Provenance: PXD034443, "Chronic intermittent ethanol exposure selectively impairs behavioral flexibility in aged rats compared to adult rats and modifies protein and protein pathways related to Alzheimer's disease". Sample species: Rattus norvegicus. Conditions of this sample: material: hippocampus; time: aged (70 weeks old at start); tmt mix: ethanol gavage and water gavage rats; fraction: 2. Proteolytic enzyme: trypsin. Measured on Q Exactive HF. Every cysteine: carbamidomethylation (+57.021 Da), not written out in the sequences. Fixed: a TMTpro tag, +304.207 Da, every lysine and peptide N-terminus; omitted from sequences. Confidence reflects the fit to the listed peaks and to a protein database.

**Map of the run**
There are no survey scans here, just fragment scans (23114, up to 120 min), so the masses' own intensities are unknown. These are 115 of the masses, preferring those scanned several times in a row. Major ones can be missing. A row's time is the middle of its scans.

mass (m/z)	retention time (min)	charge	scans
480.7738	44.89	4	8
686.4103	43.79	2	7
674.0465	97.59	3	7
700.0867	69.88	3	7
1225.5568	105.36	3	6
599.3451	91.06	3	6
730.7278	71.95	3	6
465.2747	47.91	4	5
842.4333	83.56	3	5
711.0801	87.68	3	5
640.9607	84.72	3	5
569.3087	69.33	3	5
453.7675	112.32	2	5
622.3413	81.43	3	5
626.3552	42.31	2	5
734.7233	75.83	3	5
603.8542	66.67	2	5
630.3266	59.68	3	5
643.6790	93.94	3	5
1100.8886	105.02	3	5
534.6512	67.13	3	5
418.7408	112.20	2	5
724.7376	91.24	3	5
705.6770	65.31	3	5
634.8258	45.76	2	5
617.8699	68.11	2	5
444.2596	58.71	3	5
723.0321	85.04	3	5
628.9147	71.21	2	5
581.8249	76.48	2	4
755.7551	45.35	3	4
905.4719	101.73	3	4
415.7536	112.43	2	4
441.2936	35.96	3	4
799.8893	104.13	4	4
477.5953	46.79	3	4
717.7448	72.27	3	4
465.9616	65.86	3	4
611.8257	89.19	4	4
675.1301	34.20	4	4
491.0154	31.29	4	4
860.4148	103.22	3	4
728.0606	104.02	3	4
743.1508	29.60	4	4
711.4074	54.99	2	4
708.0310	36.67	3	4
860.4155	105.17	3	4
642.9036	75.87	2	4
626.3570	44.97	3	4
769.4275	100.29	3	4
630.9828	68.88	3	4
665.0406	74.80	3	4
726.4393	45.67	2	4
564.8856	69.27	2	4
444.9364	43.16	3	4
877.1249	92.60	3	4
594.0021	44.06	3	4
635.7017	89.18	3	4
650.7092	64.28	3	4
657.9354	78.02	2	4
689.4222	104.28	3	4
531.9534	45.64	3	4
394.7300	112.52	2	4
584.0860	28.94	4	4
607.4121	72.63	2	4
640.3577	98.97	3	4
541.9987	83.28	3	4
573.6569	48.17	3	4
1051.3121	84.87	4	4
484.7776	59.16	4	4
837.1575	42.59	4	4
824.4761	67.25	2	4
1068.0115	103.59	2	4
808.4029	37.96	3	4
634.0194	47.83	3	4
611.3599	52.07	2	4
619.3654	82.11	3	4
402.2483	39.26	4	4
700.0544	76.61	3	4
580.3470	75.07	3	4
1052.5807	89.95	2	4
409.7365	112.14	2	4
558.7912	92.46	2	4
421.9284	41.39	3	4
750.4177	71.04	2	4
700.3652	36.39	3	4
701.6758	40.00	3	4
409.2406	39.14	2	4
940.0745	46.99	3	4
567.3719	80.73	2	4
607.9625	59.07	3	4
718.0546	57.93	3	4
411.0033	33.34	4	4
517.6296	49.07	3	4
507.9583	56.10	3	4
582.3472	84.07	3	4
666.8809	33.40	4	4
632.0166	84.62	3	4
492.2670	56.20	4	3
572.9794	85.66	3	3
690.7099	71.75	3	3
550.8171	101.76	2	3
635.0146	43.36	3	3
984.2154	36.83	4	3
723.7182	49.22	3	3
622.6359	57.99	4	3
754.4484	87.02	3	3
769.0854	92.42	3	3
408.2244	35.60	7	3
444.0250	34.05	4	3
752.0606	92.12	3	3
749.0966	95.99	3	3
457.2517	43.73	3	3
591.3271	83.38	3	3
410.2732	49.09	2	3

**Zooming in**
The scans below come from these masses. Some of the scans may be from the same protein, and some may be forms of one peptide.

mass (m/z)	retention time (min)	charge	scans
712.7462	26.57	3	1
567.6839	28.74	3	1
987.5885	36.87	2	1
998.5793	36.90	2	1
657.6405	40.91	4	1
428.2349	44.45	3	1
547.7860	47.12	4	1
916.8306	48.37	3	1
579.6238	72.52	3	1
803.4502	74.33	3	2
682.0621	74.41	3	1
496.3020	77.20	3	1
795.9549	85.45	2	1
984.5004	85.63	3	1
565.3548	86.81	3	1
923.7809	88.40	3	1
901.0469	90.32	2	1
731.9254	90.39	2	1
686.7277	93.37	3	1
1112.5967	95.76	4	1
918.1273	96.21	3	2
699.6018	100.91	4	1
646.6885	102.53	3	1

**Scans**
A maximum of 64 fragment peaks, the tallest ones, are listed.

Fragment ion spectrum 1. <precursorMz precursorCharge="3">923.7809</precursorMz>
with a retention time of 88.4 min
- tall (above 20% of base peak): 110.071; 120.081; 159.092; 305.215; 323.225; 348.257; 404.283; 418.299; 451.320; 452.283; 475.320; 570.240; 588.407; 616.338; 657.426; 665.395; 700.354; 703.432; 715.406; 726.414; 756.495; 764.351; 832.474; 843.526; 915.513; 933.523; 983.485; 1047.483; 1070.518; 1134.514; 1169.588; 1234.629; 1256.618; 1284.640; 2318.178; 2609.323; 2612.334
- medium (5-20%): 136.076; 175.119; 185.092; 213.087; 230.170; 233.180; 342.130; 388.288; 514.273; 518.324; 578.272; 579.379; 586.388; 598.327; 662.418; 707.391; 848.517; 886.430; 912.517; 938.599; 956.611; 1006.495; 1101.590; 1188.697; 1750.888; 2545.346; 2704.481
Annotation: 175.119 -> y1 +R, 578.272 -> y4 +QQM[+15.9949], 764.351 -> y5 +W, 1047.483 -> y7 +PW, 1134.514 -> y8 +S, 404.283 -> b1 +V, 475.320 -> b2 +A, 588.407 -> b3 +I, 703.432 -> b4 +D, 832.474 -> b5 +E, 933.523 -> b6 +T, 1234.629 -> b8 +WD, 514.273 -> y4-CH4SO, 700.354 -> y5-CH4SO, 886.430 -> y6-CH4SO, 983.485 -> y7-CH4SO, 1070.518 -> y8-CH4SO, 1169.588 -> y9-CH4SO, 1256.618 -> y10-CH4SO, 915.513 -> b6-H2O, 1101.590 -> b7-H2O, 159.092 -> immonium W, 305.215 -> whole tag
Peptide matches:
- VAIDETWDSQSVSPWWQQM[+15.9949]R - 0.99
Protein: Rab3 GTPase-activating protein non-catalytic subunit (Rab3gap2, Q5U1Z0)

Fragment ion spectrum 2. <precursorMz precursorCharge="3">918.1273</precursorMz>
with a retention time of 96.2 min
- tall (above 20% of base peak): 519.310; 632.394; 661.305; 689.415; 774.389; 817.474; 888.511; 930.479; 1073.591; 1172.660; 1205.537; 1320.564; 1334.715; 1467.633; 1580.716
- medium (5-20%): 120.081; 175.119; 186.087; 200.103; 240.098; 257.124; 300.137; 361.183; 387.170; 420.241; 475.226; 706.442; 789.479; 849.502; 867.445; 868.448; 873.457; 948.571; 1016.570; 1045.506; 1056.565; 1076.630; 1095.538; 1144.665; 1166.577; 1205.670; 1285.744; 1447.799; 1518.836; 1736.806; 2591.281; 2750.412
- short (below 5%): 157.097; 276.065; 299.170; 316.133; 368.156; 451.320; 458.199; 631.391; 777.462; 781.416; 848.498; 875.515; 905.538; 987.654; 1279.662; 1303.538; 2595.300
Annotation: 175.119 -> y1 +R, 361.183 -> y3 +GE, 475.226 -> y4 +N, 661.305 -> y5 +W, 774.389 -> y6 +L, 873.457 -> y7 +V, 930.479 -> y8 +G, 1045.506 -> y9 +D, 1205.537 -> y10 +C, 1320.564 -> y11 +D, 1467.633 -> y12 +F, 1580.716 -> y13 +L, 1736.806 -> y15 +GV, 420.241 -> b1 +D, 519.310 -> b2 +V, 632.394 -> b3 +L, 689.415 -> b4 +G, 817.474 -> b5 +Q, 888.511 -> b6 +A, 1016.570 -> b7 +Q, 1073.591 -> b8 +G, 1172.660 -> b9 +V, 1285.744 -> b10 +L, 458.199 -> y4-NH3, 1303.538 -> y11-NH3, 1056.565 -> b8-NH3, 789.479 -> a5, 1144.665 -> a9, 157.097 -> GV internal, 186.087 -> GQ internal, 200.103 -> QA internal, 257.124 -> GQA internal, 276.065 -> DC internal, 299.170 -> LGQ internal, 120.081 -> immonium F
Peptide matches:
- DVLGQAQGVLFDCDGVLWNGER - 0.99
Protein: Chronophin (Pdxp, Q8VD52)

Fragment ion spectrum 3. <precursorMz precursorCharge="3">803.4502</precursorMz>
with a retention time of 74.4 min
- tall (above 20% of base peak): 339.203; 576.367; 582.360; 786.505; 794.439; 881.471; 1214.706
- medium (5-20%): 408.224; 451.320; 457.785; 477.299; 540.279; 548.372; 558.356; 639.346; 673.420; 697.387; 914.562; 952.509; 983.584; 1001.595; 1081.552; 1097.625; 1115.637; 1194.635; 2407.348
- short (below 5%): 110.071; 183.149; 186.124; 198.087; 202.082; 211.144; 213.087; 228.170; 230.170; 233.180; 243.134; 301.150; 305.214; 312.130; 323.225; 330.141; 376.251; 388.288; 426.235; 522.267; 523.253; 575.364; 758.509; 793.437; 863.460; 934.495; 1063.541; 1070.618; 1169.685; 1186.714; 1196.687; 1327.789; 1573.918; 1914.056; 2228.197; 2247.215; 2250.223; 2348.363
Annotation: 451.320 -> y1 +K, 582.360 -> y2 +M, 697.387 -> y3 +D, 794.439 -> y4 +P, 881.471 -> y5 +S, 952.509 -> y6 +A, 1081.552 -> y7 +E, 1194.635 -> y8 +I, 376.251 -> b1 +A, 477.299 -> b2 +T, 576.367 -> b3 +V, 673.420 -> b4 +P, 786.505 -> b5 +L, 914.562 -> b6 +Q, 1001.595 -> b7 +S, 1115.637 -> b8 +N, 1214.706 -> b9 +V, 1327.789 -> b10 +I, 863.460 -> y5-H2O, 934.495 -> y6-H2O, 1063.541 -> y7-H2O, 558.356 -> b3-H2O, 983.584 -> b7-H2O, 1097.625 -> b8-H2O, 1196.687 -> b9-H2O, 548.372 -> a3, 758.509 -> a5, 1186.714 -> a9, 183.149 -> PL-CO internal, 202.082 -> SN internal, 211.144 -> PL internal, 213.087 -> PD internal, 243.134 -> IE internal, 301.150 -> SNV internal, 312.130 -> QSN-H2O internal, 330.141 -> QSN internal, 339.203 -> PLQ internal, 426.235 -> PLQS internal, 540.279 -> PLQSN internal, 639.346 -> PLQSNV internal, 305.214 -> whole tag
Peptide matches:
- ATVPLQSNVIEASPDMK - 0.99
Protein: DnaJ heat shock protein family (Hsp40) member C13 (Dnajc13, A0A8I6AFJ7)

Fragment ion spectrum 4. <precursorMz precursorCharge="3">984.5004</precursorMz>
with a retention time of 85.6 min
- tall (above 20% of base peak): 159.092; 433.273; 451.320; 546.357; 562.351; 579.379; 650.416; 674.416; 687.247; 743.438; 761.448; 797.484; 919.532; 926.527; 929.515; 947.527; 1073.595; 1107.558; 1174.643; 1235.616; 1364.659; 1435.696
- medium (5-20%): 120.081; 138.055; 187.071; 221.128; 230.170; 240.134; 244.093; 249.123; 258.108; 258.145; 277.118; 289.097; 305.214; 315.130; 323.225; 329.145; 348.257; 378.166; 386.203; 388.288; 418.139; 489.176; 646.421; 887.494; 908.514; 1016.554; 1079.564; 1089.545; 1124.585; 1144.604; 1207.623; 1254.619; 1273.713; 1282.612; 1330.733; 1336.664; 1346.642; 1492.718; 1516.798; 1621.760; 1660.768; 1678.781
Annotation: 451.320 -> y1 +K, 579.379 -> y2 +Q, 650.416 -> y3 +A, 797.484 -> y4 +F, 926.527 -> y5 +E, 1073.595 -> y6 +F, 1174.643 -> y7 +T, 1273.713 -> y8 +V, 1330.733 -> y9 +G, 1516.798 -> y11 +GE, 433.273 -> b1 +Q, 546.357 -> b2 +L, 674.416 -> b3 +Q, 761.448 -> b4 +S, 947.527 -> b5 +W, 1107.558 -> b6 +C, 1235.616 -> b7 +Q, 1364.659 -> b8 +E, 1435.696 -> b9 +A, 1492.718 -> b10 +G, 1621.760 -> b11 +E, 1678.781 -> b12 +G, 562.351 -> y2-NH3, 908.514 -> y5-H2O, 743.438 -> b4-H2O, 929.515 -> b5-H2O, 1089.545 -> b6-H2O, 1346.642 -> b8-H2O, 1660.768 -> b12-H2O, 646.421 -> a3, 919.532 -> a5, 1079.564 -> a6, 1207.623 -> a7, 1336.664 -> a8, 187.071 -> GE internal, 221.128 -> TF-CO internal, 240.134 -> GVT-H2O internal, 244.093 -> GEG internal, 249.123 -> TF internal, 258.108 -> QE internal, 258.145 -> GVT internal, 277.118 -> FE internal, 289.097 -> CQ internal, 315.130 -> AGEG internal, 329.145 -> QEA internal, 378.166 -> TFE internal, 418.139 -> CQE internal, 489.176 -> CQEA internal, 120.081 -> immonium F, 159.092 -> immonium W, 305.214 -> whole tag
Peptide matches:
- QLQSWCQEAGEGVTFEFAQK - 0.99
Protein: Aminoacylase-1A (Acy1a, Q6AYS7) (or a close relative)

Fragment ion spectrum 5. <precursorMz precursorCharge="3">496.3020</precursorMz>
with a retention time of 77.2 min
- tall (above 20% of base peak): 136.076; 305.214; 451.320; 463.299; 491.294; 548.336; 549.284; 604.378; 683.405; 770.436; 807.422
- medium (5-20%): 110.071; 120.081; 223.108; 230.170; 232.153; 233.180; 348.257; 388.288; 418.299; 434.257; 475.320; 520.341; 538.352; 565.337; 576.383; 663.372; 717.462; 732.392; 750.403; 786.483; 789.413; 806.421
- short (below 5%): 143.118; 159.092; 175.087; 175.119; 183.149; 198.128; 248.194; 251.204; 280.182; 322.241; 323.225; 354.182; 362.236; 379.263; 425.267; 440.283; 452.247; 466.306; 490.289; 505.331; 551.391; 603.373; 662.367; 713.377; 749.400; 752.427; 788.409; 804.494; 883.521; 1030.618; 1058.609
Annotation: 451.320 -> y1 +K, 770.436 -> y4 +DFG, 883.521 -> y5 +I, 491.294 -> b1 +W, 604.378 -> b2 +L, 717.462 -> b3 +I, 752.427 -> y4-H2O, 490.289 -> y6-NH3^2+, 463.299 -> a1, 576.383 -> a2, 120.081 -> immonium F, 159.092 -> immonium W, 305.214 -> whole tag
Peptide matches:
- WLIDFGK - 0.85
- another sequence or form - 0.15
Protein: Inositol-trisphosphate 3-kinase A (Itpka, P17105)

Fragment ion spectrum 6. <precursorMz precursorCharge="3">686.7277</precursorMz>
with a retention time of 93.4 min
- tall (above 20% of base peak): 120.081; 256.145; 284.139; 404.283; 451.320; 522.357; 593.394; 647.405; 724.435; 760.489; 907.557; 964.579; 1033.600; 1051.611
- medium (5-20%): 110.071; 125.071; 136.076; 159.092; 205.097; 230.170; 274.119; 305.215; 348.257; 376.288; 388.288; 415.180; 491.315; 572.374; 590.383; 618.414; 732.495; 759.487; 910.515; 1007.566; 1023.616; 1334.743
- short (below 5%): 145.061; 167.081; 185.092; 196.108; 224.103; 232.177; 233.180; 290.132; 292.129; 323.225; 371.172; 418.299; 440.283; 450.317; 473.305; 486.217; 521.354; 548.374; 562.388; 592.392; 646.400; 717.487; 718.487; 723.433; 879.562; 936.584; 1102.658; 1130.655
Annotation: 451.320 -> y1 +K, 522.357 -> y2 +A, 593.394 -> y3 +A, 724.435 -> y4 +M, 910.515 -> y5 +W, 1007.566 -> y6 +P, 404.283 -> b1 +V, 491.315 -> b2 +S, 590.383 -> b3 +V, 647.405 -> b4 +G, 760.489 -> b5 +I, 907.557 -> b6 +F, 964.579 -> b7 +G, 1051.611 -> b8 +S, 1334.743 -> b10 +PW, 473.305 -> b2-H2O, 572.374 -> b3-H2O, 1033.600 -> b8-H2O, 1130.655 -> b9-H2O, 376.288 -> a1, 562.388 -> a3, 732.495 -> a5, 879.562 -> a6, 936.584 -> a7, 1023.616 -> a8, 145.061 -> GS internal, 167.081 -> SP-H2O internal, 185.092 -> SP internal, 205.097 -> FG internal, 256.145 -> PW-CO internal, 274.119 -> FGS-H2O internal, 284.139 -> PW internal, 292.129 -> FGS internal, 371.172 -> SPW internal, 415.180 -> PWM internal, 486.217 -> PWMA internal, 120.081 -> immonium F, 159.092 -> immonium W, 305.215 -> whole tag
Peptide matches:
- VSVGIFGSPWMAAK - 0.99
Protein: Cell surface glycoprotein MUC18 (Mcam, Q9EPF2)

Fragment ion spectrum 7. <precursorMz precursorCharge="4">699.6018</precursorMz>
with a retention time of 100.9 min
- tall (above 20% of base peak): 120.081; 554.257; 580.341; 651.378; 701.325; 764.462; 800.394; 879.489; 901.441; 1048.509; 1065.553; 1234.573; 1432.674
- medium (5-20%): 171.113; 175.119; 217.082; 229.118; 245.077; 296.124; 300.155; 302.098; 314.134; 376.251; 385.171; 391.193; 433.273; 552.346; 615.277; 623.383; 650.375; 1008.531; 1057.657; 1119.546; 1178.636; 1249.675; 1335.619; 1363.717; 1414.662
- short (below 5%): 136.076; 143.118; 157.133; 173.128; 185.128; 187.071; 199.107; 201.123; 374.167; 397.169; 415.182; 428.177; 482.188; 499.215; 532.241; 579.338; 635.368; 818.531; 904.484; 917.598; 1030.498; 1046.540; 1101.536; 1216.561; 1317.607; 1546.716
Annotation: 175.119 -> y1 +R, 391.193 -> y3 +SE, 554.257 -> y4 +Y, 701.325 -> y5 +F, 800.394 -> y6 +V, 901.441 -> y7 +T, 1048.509 -> y8 +F, 1119.546 -> y9 +A, 1234.573 -> y10 +D, 1335.619 -> y11 +T, 1432.674 -> y12 +P, 1546.716 -> y13 +N, 376.251 -> b1 +A, 433.273 -> b2 +G, 580.341 -> b3 +F, 651.378 -> b4 +A, 764.462 -> b5 +L, 879.489 -> b6 +D, 1008.531 -> b7 +E, 1065.553 -> b8 +G, 1178.636 -> b9 +L, 1249.675 -> b10 +A, 1363.717 -> b11 +N, 374.167 -> y3-NH3, 1030.498 -> y8-H2O, 1101.536 -> y9-H2O, 1216.561 -> y10-H2O, 1317.607 -> y11-H2O, 1414.662 -> y12-H2O, 552.346 -> a3, 623.383 -> a4, 143.118 -> GL-CO internal, 157.133 -> AL-CO internal, 171.113 -> GL internal, 173.128 -> TV-CO internal, 185.128 -> AL internal, 187.071 -> EG internal, 199.107 -> PT internal, 201.123 -> TV internal, 217.082 -> TD internal, 229.118 -> LD internal, 245.077 -> DE internal, 296.124 -> PTD-H2O internal, 300.155 -> ALD internal, 302.098 -> DEG internal, 314.134 -> PTD internal, 385.171 -> PTDA internal, 415.182 -> LDEG internal, 428.177 -> NPTD internal, 532.241 -> PTDAF internal, 120.081 -> immonium F, 136.076 -> immonium Y
Peptide matches:
- AGFALDEGLANPTDAFTVFYSER - 0.99
Protein: Aminoacylase-1A (Acy1a, Q6AYS7) (or a close relative)

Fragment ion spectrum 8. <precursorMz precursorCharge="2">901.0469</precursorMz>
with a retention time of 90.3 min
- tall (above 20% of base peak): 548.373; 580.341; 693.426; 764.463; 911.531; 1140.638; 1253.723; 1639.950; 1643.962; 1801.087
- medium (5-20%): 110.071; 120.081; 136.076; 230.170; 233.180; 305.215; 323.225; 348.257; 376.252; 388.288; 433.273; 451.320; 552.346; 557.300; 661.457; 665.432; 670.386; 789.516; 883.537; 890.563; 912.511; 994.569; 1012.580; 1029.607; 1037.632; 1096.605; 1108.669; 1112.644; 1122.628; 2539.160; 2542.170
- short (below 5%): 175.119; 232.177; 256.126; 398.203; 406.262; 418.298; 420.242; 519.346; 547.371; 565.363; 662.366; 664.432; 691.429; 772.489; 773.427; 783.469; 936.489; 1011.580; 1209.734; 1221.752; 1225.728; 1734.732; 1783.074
Annotation: 451.320 -> y1 +K, 548.373 -> y2 +P, 661.457 -> y3 +L, 789.516 -> y4 +Q, 890.563 -> y5 +T, 1037.632 -> y6 +F, 1108.669 -> y7 +A, 1221.752 -> y8 +L, 376.252 -> b1 +A, 433.273 -> b2 +G, 580.341 -> b3 +F, 693.426 -> b4 +L, 764.463 -> b5 +A, 911.531 -> b6 +F, 1012.580 -> b7 +T, 1140.638 -> b8 +Q, 1253.723 -> b9 +L, 772.489 -> y4-NH3, 994.569 -> b7-H2O, 1122.628 -> b8-H2O, 348.257 -> a1, 552.346 -> a3, 665.432 -> a4, 883.537 -> a6, 1112.644 -> a8, 1225.728 -> a9, 1801.087 -> p, 120.081 -> immonium F, 305.215 -> whole tag
Peptide matches:
- AGFLAFTQLPK - 0.99
Protein: DnaJ heat shock protein family (Hsp40) member C13 (Dnajc13, A0A8I6AFJ7)

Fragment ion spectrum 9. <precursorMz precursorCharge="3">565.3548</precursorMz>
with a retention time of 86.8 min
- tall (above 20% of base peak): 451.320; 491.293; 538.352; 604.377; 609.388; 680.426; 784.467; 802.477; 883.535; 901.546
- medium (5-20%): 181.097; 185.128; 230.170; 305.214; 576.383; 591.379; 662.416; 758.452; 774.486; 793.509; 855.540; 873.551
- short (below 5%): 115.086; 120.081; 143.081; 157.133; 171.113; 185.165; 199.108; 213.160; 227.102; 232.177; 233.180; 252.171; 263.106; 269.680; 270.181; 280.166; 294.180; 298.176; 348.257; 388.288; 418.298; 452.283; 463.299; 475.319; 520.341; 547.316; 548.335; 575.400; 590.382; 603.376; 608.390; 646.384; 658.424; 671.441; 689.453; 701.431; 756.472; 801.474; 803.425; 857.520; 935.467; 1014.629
Annotation: 451.320 -> y1 +K, 538.352 -> y2 +S, 269.680 -> y2^2+, 609.388 -> y3 +A, 680.426 -> y4 +A, 793.509 -> y5 +I, 491.293 -> b1 +W, 604.377 -> b2 +L, 701.431 -> b3 +P, 802.477 -> b4 +T, 901.546 -> b5 +V, 1014.629 -> b6 +I, 520.341 -> y2-H2O, 591.379 -> y3-H2O, 662.416 -> y4-H2O, 784.467 -> b4-H2O, 883.535 -> b5-H2O, 463.299 -> a1, 576.383 -> a2, 774.486 -> a4, 873.551 -> a5, 115.086 -> AA-CO internal, 143.081 -> AA internal, 157.133 -> IA-CO internal, 171.113 -> PT-CO internal, 181.097 -> PT-H2O internal, 185.128 -> IA internal, 185.165 -> VI-CO internal, 199.108 -> PT internal, 213.160 -> VI internal, 280.166 -> PTV-H2O internal, 298.176 -> PTV internal, 305.214 -> whole tag
Peptide matches:
- WLPTVIAASK - 0.99
Protein: Ubiquitin-like modifier-activating enzyme ATG7 (Atg7, Q641Y5)

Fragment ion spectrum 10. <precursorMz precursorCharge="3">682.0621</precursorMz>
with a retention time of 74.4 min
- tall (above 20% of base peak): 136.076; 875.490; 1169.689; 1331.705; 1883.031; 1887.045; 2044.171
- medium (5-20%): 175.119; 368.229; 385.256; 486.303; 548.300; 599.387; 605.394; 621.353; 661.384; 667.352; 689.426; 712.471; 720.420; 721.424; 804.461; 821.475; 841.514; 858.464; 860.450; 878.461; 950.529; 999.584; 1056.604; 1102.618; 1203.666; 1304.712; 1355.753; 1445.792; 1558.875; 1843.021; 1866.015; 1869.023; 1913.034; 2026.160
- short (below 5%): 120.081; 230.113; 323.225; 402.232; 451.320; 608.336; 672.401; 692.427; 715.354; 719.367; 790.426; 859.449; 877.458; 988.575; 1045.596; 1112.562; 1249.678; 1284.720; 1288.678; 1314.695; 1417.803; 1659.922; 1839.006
Annotation: 175.119 -> y1 +R, 385.256 -> y3 +PL, 486.303 -> y4 +T, 599.387 -> y5 +L, 712.471 -> y6 +I, 841.514 -> y7 +E, 999.584 -> y9 +GT, 1056.604 -> y10 +G, 1169.689 -> y11 +L, 1284.720 -> y12 +D, 1355.753 -> y13 +A, 689.426 -> b3 +RLD, 875.490 -> b5 +AD, 988.575 -> b6 +L, 1045.596 -> b7 +G, 1102.618 -> b8 +G, 1203.666 -> b9 +T, 1445.792 -> b11 +EI, 1558.875 -> b12 +L, 1659.922 -> b13 +T, 368.229 -> y3-NH3, 672.401 -> b3-NH3, 858.464 -> b5-NH3, 1314.695 -> b10-H2O, 1417.803 -> a11, 2044.171 -> p
Peptide matches:
- RLDADLGGTEILTPLR - 0.99
Protein: von Willebrand factor A domain-containing protein 5A (Vwa5a, Q75WE7)

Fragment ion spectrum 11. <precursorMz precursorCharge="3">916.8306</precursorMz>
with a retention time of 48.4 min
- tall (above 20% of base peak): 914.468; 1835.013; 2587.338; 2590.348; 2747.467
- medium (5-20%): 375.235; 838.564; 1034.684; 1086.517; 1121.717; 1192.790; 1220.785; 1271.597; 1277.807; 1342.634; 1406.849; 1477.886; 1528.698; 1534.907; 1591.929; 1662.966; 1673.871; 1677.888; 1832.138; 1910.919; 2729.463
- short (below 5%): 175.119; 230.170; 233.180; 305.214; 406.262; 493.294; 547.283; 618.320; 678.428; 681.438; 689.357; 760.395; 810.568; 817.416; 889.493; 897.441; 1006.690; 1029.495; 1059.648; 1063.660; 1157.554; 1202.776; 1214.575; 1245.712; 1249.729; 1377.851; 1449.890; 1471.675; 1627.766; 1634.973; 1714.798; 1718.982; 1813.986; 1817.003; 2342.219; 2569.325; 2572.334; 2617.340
Annotation: 175.119 -> y1 +R, 375.235 -> y3 +SL, 547.283 -> y5 +GD, 618.320 -> y6 +A, 689.357 -> y7 +A, 760.395 -> y8 +A, 817.416 -> y9 +G, 914.468 -> y10 +P, 1029.495 -> y11 +D, 1086.517 -> y12 +G, 1157.554 -> y13 +A, 1214.575 -> y14 +G, 1271.597 -> y15 +G, 1342.634 -> y16 +A, 1471.675 -> y17 +E, 1528.698 -> y18 +G, 1627.766 -> y19 +V, 1714.798 -> y20 +S, 1910.919 -> y22 +PV, 406.262 -> b1 +T, 838.564 -> b2 +K, 1034.684 -> b4 +PV, 1121.717 -> b5 +S, 1220.785 -> b6 +V, 1277.807 -> b7 +G, 1406.849 -> b8 +E, 1477.886 -> b9 +A, 1534.907 -> b10 +G, 1591.929 -> b11 +G, 1662.966 -> b12 +A, 1835.013 -> b14 +GD, 897.441 -> y10-NH3, 1202.776 -> b6-H2O, 1817.003 -> b14-H2O, 810.568 -> a2, 1006.690 -> a4, 1192.790 -> a6, 1449.890 -> a9, 1634.973 -> a12, 305.214 -> whole tag
Peptide matches:
- TKPVSVGEAGGAGDPGAAAGDSLR - 0.99
Protein: Nonsense-mediated mRNA decay factor SMG8 (Smg8, D3ZQ80)

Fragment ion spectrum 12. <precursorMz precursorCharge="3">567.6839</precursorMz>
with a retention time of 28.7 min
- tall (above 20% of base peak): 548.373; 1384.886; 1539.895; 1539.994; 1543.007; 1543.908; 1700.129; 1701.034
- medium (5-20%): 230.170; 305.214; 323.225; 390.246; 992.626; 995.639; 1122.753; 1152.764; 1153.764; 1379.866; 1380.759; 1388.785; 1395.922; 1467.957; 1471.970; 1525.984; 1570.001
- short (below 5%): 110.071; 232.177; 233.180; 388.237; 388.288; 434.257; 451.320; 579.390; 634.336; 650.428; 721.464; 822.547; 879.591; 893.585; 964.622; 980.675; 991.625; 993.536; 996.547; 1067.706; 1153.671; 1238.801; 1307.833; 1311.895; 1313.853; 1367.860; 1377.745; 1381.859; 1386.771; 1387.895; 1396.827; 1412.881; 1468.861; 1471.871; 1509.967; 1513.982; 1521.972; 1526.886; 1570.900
Annotation: 451.320 -> y1 +K, 548.373 -> y2 +P, 980.675 -> y3 +K, 1067.706 -> y4 +S, 434.257 -> b1 +E, 634.336 -> b3 +AE, 1153.671 -> b5 +SK, 1701.034 -> p, 305.214 -> whole tag
Peptide matches:
- EAESKPK - 0.90
Protein: HEAT repeat containing 5B (Heatr5b, A0ABK0LGW6)

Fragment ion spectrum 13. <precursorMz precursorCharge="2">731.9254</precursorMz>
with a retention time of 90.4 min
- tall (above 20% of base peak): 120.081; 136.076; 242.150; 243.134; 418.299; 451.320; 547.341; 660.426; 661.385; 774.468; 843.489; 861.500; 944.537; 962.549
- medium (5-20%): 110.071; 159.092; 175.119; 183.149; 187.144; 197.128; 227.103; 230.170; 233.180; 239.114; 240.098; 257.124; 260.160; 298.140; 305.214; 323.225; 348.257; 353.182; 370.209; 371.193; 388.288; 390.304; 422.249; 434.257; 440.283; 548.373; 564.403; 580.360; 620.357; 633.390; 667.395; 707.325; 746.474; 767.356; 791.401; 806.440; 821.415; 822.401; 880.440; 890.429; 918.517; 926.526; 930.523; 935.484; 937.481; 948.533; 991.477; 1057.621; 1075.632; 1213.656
Annotation: 260.160 -> y2 +QL, 418.299 -> b1 +I, 547.341 -> b2 +E, 661.385 -> b3 +N, 774.468 -> b4 +I, 861.500 -> b5 +S, 962.549 -> b6 +T, 1075.632 -> b7 +L, 242.150 -> y2-H2O, 243.134 -> y2-NH3, 370.209 -> y3-H2O, 371.193 -> y3-NH3, 843.489 -> b5-H2O, 944.537 -> b6-H2O, 1057.621 -> b7-H2O, 390.304 -> a1, 633.390 -> a3, 746.474 -> a4, 257.124 -> QQ internal, 305.214 -> whole tag
Peptide matches:
- IENISTLQQL - 0.99
Protein: Protein phosphatase 1 regulatory subunit 7 (Ppp1r7, Q5HZV9)

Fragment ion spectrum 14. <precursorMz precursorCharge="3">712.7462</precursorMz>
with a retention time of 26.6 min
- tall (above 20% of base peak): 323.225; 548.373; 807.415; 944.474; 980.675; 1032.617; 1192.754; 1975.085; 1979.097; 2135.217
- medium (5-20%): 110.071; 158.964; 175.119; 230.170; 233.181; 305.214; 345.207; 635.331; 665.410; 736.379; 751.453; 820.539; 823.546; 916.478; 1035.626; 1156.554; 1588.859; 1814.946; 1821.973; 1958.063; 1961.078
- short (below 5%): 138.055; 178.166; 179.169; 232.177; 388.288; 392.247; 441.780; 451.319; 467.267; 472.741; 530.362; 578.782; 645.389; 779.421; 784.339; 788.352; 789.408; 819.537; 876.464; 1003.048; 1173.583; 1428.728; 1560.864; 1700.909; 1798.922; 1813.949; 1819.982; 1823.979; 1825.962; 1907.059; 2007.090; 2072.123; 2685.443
Annotation: 451.319 -> y1 +K, 548.373 -> y2 +P, 980.675 -> y3 +K, 1192.754 -> y5 +PD, 665.410 -> y6^2+ +H, 751.453 -> y8^2+ +TA, 392.247 -> b1 +S, 635.331 -> b3 +QD, 736.379 -> b4 +T, 807.415 -> b5 +A, 944.474 -> b6 +H, 472.741 -> b6^2+, 1156.554 -> b8 +PD, 578.782 -> b8^2+, 1588.859 -> b9 +K, 530.362 -> y2-H2O, 789.408 -> b5-H2O, 779.421 -> a5, 916.478 -> a6, 1560.864 -> a9, 645.389 -> PDK internal, 110.071 -> immonium H, 305.214 -> whole tag
Peptide matches:
- SQDTAHPDKPK - 0.99
Protein: Nonsense-mediated mRNA decay factor SMG8 (Smg8, D3ZQ80)

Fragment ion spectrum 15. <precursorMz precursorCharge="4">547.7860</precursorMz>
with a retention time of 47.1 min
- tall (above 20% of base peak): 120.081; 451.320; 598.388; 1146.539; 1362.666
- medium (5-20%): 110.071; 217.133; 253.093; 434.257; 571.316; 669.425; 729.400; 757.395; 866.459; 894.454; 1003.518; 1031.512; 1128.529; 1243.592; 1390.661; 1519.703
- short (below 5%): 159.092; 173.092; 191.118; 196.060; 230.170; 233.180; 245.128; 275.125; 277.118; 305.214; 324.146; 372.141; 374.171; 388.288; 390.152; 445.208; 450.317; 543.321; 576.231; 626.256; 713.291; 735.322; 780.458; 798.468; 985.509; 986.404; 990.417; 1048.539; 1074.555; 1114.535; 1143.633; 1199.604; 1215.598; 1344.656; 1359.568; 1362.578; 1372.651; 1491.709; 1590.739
Annotation: 451.320 -> y1 +K, 598.388 -> y2 +F, 669.425 -> y3 +A, 798.468 -> y4 +E, 434.257 -> b1 +E, 571.316 -> b2 +H, 757.395 -> b3 +W, 894.454 -> b4 +H, 1031.512 -> b5 +H, 1146.539 -> b6 +D, 1243.592 -> b7 +P, 1390.661 -> b8 +F, 1519.703 -> b9 +E, 1590.739 -> b10 +A, 780.458 -> y4-H2O, 1128.529 -> b6-H2O, 1372.651 -> b8-H2O, 543.321 -> a2, 729.400 -> a3, 866.459 -> a4, 1003.518 -> a5, 1215.598 -> a7, 1362.666 -> a8, 1491.709 -> a9, 217.133 -> PF-CO internal, 245.128 -> PF internal, 253.093 -> HD internal, 275.125 -> HH internal, 277.118 -> FE internal, 324.146 -> HW internal, 374.171 -> PFE internal, 390.152 -> HHD internal, 445.208 -> PFEA internal, 576.231 -> WHHD internal, 110.071 -> immonium H, 120.081 -> immonium F, 159.092 -> immonium W, 305.214 -> whole tag
Peptide matches:
- EHWHHDPFEAFK - 0.99
Protein: Aminoacylase-1A (Acy1a, Q6AYS7)

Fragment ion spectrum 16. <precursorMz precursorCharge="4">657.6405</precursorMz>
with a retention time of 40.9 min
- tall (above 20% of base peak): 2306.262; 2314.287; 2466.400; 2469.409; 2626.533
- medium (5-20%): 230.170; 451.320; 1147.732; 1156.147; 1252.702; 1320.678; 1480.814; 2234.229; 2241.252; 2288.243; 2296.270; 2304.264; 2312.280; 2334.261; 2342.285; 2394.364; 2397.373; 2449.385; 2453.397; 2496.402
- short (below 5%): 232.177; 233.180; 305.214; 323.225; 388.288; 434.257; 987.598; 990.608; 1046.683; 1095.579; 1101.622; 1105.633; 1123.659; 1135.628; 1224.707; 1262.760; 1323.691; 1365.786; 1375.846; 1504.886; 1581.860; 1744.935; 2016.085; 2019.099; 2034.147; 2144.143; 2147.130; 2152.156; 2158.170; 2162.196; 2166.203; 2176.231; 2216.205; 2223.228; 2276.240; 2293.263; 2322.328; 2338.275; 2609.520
Annotation: 451.320 -> y1 +K, 1046.683 -> y3 +YK, 1147.732 -> y4 +T, 1262.760 -> y5 +D, 1375.846 -> y6 +I, 1504.886 -> y7 +E, 434.257 -> b1 +E, 1123.659 -> b4 +KQE, 1252.702 -> b5 +E, 1365.786 -> b6 +I, 1480.814 -> b7 +D, 1581.860 -> b8 +T, 1744.935 -> b9 +Y, 1224.707 -> a5, 305.214 -> whole tag
Peptide matches:
- EKQEEIDTYKK - 0.90
Protein: ELKS/Rab6-interacting/CAST family member 1 (Erc1, Q811U3)

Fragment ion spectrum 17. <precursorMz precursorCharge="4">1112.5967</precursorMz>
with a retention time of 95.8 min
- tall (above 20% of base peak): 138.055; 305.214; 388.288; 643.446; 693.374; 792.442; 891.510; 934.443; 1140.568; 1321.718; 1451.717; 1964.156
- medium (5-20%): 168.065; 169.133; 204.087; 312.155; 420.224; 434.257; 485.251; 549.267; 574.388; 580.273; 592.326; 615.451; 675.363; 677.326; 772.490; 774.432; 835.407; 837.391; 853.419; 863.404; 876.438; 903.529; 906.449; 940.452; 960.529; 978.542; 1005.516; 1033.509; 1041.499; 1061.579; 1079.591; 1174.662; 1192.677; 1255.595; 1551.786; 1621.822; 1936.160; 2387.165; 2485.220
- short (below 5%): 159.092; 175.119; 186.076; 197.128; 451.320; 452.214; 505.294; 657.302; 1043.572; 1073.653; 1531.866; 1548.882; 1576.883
Annotation: 175.119 -> y1 +R, 485.251 -> y3 +FY, 657.302 -> y5 +GD, 853.419 -> y7 +PV, 940.452 -> y8 +S, 1041.499 -> y9 +T, 1140.568 -> y10 +V, 1255.595 -> y11 +D, 1451.717 -> y13 +PV, 1621.822 -> y15 +AV, 2387.165 -> y21, 434.257 -> b1 +E, 505.294 -> b2 +A, 592.326 -> b3 +S, 693.374 -> b4 +T, 792.442 -> b5 +V, 891.510 -> b6 +V, 978.542 -> b7 +S, 1079.591 -> b8 +T, 1192.677 -> b9 +L, 1321.718 -> b10 +E, 1531.866 -> b12 +PL, 1964.156 -> b13 +K, 835.407 -> y7-H2O, 675.363 -> b4-H2O, 774.432 -> b5-H2O, 960.529 -> b7-H2O, 1061.579 -> b8-H2O, 1174.662 -> b9-H2O, 1936.160 -> a13, 169.133 -> VP-CO internal, 197.128 -> VP internal, 312.155 -> PVD internal, 420.224 -> PPPQ internal, 452.214 -> PPQE internal, 549.267 -> PPPQE internal, 580.273 -> PPQEQ internal, 643.446 -> PLK internal, 677.326 -> PPPQEQ internal, 772.490 -> EPLK internal, 159.092 -> immonium W, 305.214 -> whole tag
Peptide matches:
- EASTVVSTLEPLKPPPQEQWAVPVDVTSPVGDFYR - 0.99
Protein: SKI2 subunit of superkiller complex (Skic2, A0ABK0KVJ4)

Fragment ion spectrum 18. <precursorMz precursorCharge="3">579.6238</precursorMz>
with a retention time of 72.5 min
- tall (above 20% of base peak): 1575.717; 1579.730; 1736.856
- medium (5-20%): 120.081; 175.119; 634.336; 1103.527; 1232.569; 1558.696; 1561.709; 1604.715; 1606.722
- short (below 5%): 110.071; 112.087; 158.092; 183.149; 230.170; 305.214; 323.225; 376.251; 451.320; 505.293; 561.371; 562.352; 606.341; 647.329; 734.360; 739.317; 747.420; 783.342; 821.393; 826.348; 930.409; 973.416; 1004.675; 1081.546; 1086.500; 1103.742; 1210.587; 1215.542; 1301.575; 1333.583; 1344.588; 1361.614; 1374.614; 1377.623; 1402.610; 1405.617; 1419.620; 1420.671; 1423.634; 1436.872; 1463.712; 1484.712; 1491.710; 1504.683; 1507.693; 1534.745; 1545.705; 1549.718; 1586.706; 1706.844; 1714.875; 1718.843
Annotation: -
Peptide matches: no confident match

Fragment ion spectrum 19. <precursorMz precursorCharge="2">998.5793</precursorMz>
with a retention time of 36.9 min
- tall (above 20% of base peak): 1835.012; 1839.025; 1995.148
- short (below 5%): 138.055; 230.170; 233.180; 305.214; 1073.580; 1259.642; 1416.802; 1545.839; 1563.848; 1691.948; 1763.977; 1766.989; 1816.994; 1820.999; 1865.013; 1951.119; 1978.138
Annotation: 1073.580 -> y6, 1259.642 -> y8 +GE, 1416.802 -> b7, 1545.839 -> b8 +E, 305.214 -> whole tag
Peptide matches:
- KGELTQEEK with a sodium ion in place of a proton (+21.982 Da) (unlocalised) - 0.40
- another sequence or form - 0.60
Protein: Ankyrin repeat and MYND domain-containing protein 2 (Ankmy2, A0A0G2K8N6), if the peptide is right

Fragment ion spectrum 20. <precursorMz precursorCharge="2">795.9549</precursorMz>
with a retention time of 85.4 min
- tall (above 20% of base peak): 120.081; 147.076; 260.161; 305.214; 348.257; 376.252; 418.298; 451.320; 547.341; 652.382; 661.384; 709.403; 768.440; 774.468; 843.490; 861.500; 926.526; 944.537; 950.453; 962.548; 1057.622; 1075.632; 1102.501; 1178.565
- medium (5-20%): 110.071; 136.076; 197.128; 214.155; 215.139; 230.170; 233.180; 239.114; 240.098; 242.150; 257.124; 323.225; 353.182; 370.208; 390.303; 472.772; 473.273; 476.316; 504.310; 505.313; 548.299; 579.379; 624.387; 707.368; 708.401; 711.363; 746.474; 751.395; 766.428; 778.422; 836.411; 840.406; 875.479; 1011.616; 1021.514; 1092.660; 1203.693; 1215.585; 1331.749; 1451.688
Relative to scan 13, this peptide measures about 128.06 Da heavier. Shared peaks include that scan's b1, b2, b3, b4, b5, b6 and b7.
Annotation: 147.076 -> y1 +Q, 260.161 -> y2 +L, 418.298 -> b1 +I, 547.341 -> b2 +E, 661.384 -> b3 +N, 774.468 -> b4 +I, 861.500 -> b5 +S, 962.548 -> b6 +T, 1075.632 -> b7 +L, 1203.693 -> b8 +Q, 1331.749 -> b9 +Q, 242.150 -> y2-H2O, 370.208 -> y3-H2O, 843.490 -> b5-H2O, 944.537 -> b6-H2O, 1057.622 -> b7-H2O, 390.303 -> a1, 746.474 -> a4, 197.128 -> TL-H2O internal, 215.139 -> TL internal, 257.124 -> QQ internal, 305.214 -> whole tag
Peptide matches:
- IENISTLQQLQ - 0.99
Protein: Protein phosphatase 1 regulatory subunit 7 (Ppp1r7, Q5HZV9)

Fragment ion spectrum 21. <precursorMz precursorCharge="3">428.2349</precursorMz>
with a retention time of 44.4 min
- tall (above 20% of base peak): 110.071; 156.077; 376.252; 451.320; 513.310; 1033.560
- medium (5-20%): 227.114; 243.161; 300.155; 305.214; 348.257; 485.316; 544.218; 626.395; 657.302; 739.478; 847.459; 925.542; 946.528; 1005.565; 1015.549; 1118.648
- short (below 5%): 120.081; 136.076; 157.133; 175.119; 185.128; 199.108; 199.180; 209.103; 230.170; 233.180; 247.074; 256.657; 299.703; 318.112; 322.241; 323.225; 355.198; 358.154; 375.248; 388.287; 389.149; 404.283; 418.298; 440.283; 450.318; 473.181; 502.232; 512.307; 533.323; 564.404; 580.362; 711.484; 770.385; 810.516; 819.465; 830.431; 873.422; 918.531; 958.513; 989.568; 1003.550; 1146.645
Annotation: 156.077 -> y1 +H, 227.114 -> y2 +A, 358.154 -> y3 +M, 473.181 -> y4 +D, 544.218 -> y5 +A, 657.302 -> y6 +L, 770.385 -> y7 +L, 376.252 -> b1 +A, 513.310 -> b2 +H, 626.395 -> b3 +L, 739.478 -> b4 +L, 810.516 -> b5 +A, 925.542 -> b6 +D, 209.103 -> y2-H2O, 348.257 -> a1, 485.316 -> a2, 711.484 -> a4, 157.133 -> LA-CO internal, 185.128 -> LA internal, 247.074 -> DM internal, 300.155 -> LAD internal, 318.112 -> ADM internal, 389.149 -> ADMA internal, 110.071 -> immonium H, 305.214 -> whole tag
Peptide matches:
- AHLLADMAH - 0.99
Protein: Serine hydroxymethyltransferase (Shmt2, A6HQW0)

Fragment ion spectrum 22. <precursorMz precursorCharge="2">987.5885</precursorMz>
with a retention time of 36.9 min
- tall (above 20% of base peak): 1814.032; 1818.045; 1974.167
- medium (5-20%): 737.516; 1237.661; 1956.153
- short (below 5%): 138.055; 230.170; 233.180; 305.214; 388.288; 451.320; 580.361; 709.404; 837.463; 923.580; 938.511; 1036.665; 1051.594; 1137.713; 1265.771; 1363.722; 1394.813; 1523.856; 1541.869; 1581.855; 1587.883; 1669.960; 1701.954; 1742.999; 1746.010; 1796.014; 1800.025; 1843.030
Annotation: 451.320 -> y1 +K, 580.361 -> y2 +E, 709.404 -> y3 +E, 837.463 -> y4 +Q, 938.511 -> y5 +T, 1051.594 -> y6 +L, 1237.661 -> y8 +GE, 737.516 -> b1 +K, 923.580 -> b3 +GE, 1036.665 -> b4 +L, 1137.713 -> b5 +T, 1265.771 -> b6 +Q, 1394.813 -> b7 +E, 1523.856 -> b8 +E, 1974.167 -> p, 305.214 -> whole tag
Peptide matches:
- KGELTQEEK - 0.99
Protein: Ankyrin repeat and MYND domain-containing protein 2 (Ankmy2, A0A0G2K8N6)

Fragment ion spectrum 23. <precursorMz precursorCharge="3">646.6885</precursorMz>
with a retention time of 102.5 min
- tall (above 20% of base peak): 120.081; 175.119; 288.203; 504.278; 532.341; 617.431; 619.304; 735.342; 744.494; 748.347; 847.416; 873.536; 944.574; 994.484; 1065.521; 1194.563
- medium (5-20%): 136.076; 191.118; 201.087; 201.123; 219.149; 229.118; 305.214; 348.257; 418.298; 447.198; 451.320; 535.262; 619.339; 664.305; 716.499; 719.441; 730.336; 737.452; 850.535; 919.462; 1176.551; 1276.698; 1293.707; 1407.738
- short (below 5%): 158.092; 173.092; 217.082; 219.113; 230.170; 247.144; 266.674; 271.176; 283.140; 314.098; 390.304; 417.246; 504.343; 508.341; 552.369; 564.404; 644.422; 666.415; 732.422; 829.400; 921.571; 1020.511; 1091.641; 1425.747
Annotation: 175.119 -> y1 +R, 288.203 -> y2 +L, 417.246 -> y3 +E, 504.278 -> y4 +S, 619.304 -> y5 +D, 748.347 -> y6 +E, 847.416 -> y7 +V, 994.484 -> y8 +F, 1065.521 -> y9 +A, 1194.563 -> y10 +E, 418.298 -> b1 +L, 532.341 -> b2 +N, 744.494 -> b4 +LV, 873.536 -> b5 +E, 944.574 -> b6 +A, 1091.641 -> b7 +F, 158.092 -> y1-NH3, 271.176 -> y2-NH3, 730.336 -> y6-H2O, 829.400 -> y7-H2O, 1176.551 -> y10-H2O, 390.304 -> a1, 504.343 -> a2, 617.431 -> a3, 716.499 -> a4, 173.092 -> EA-CO internal, 191.118 -> AF-CO internal, 201.087 -> EA internal, 201.123 -> VE-CO internal, 217.082 -> SE internal, 219.113 -> AF internal, 219.149 -> FV-CO internal, 229.118 -> VE internal, 247.144 -> FV internal, 120.081 -> immonium F, 305.214 -> whole tag
Peptide matches:
- LNLVEAFVEDSELR - 0.99
Protein: DNA mismatch repair protein Msh2 (Msh2, P54275)

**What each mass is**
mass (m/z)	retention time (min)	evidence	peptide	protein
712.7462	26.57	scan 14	SQDTAHPDKPK	Smg8
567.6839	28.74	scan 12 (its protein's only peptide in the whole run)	EAESKPK	Heatr5b (rests on one peptide)
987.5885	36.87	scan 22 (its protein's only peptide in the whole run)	KGELTQEEK	Ankmy2 (rests on one peptide)
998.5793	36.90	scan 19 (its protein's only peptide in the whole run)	KGELTQEEK, carrying a sodium ion in place of a proton (+21.982 Da) at an undetermined site (only a guess)	Ankmy2, if the peptide is right (rests on one peptide)
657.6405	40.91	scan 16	EKQEEIDTYKK	Erc1
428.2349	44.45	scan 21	AHLLADMAH	Shmt2
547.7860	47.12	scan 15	EHWHHDPFEAFK	Acy1a
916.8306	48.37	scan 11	TKPVSVGEAGGAGDPGAAAGDSLR	Smg8
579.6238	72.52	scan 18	unknown	-
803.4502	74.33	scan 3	ATVPLQSNVIEASPDMK	Dnajc13
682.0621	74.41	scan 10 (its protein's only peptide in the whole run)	RLDADLGGTEILTPLR	Vwa5a (rests on one peptide)
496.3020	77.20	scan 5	WLIDFGK	Itpka
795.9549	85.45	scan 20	IENISTLQQLQ	Ppp1r7
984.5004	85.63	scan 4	QLQSWCQEAGEGVTFEFAQK	Acy1a (or a close relative)
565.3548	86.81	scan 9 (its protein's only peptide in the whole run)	WLPTVIAASK	Atg7 (rests on one peptide)
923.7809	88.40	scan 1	VAIDETWDSQSVSPWWQQM[+15.9949]R	Rab3gap2
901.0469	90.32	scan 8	AGFLAFTQLPK	Dnajc13
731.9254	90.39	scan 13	IENISTLQQL	Ppp1r7
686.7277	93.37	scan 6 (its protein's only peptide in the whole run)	VSVGIFGSPWMAAK	Mcam (rests on one peptide)
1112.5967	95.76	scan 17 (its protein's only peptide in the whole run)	EASTVVSTLEPLKPPPQEQWAVPVDVTSPVGDFYR	Skic2 (rests on one peptide)
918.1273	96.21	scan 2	DVLGQAQGVLFDCDGVLWNGER	Pdxp
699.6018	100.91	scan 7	AGFALDEGLANPTDAFTVFYSER	Acy1a (or a close relative)
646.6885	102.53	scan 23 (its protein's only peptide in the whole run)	LNLVEAFVEDSELR	Msh2 (rests on one peptide)

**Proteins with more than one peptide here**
- Scans 3 and 8: 2 peptides of DnaJ heat shock protein family (Hsp40) member C13 (Dnajc13, A0A8I6AFJ7). These scans cover residues 440-450 and 961-977 of its 2251 residues.
- Scans 4, 7 and 15: 3 peptides of Aminoacylase-1A (Acy1a, Q6AYS7). These scans cover residues 89-100, 169-191 and 289-308 of its 408 residues. 2 of the peptides could also come from a close relative.
- Scans 11 and 14: 2 peptides of Nonsense-mediated mRNA decay factor SMG8 (Smg8, D3ZQ80). These scans cover residues 94-117 and 282-292 of its 991 residues.
- Scans 13 and 20: 2 peptides of Protein phosphatase 1 regulatory subunit 7 (Ppp1r7, Q5HZV9). These scans cover residues 179-189 of its 360 residues.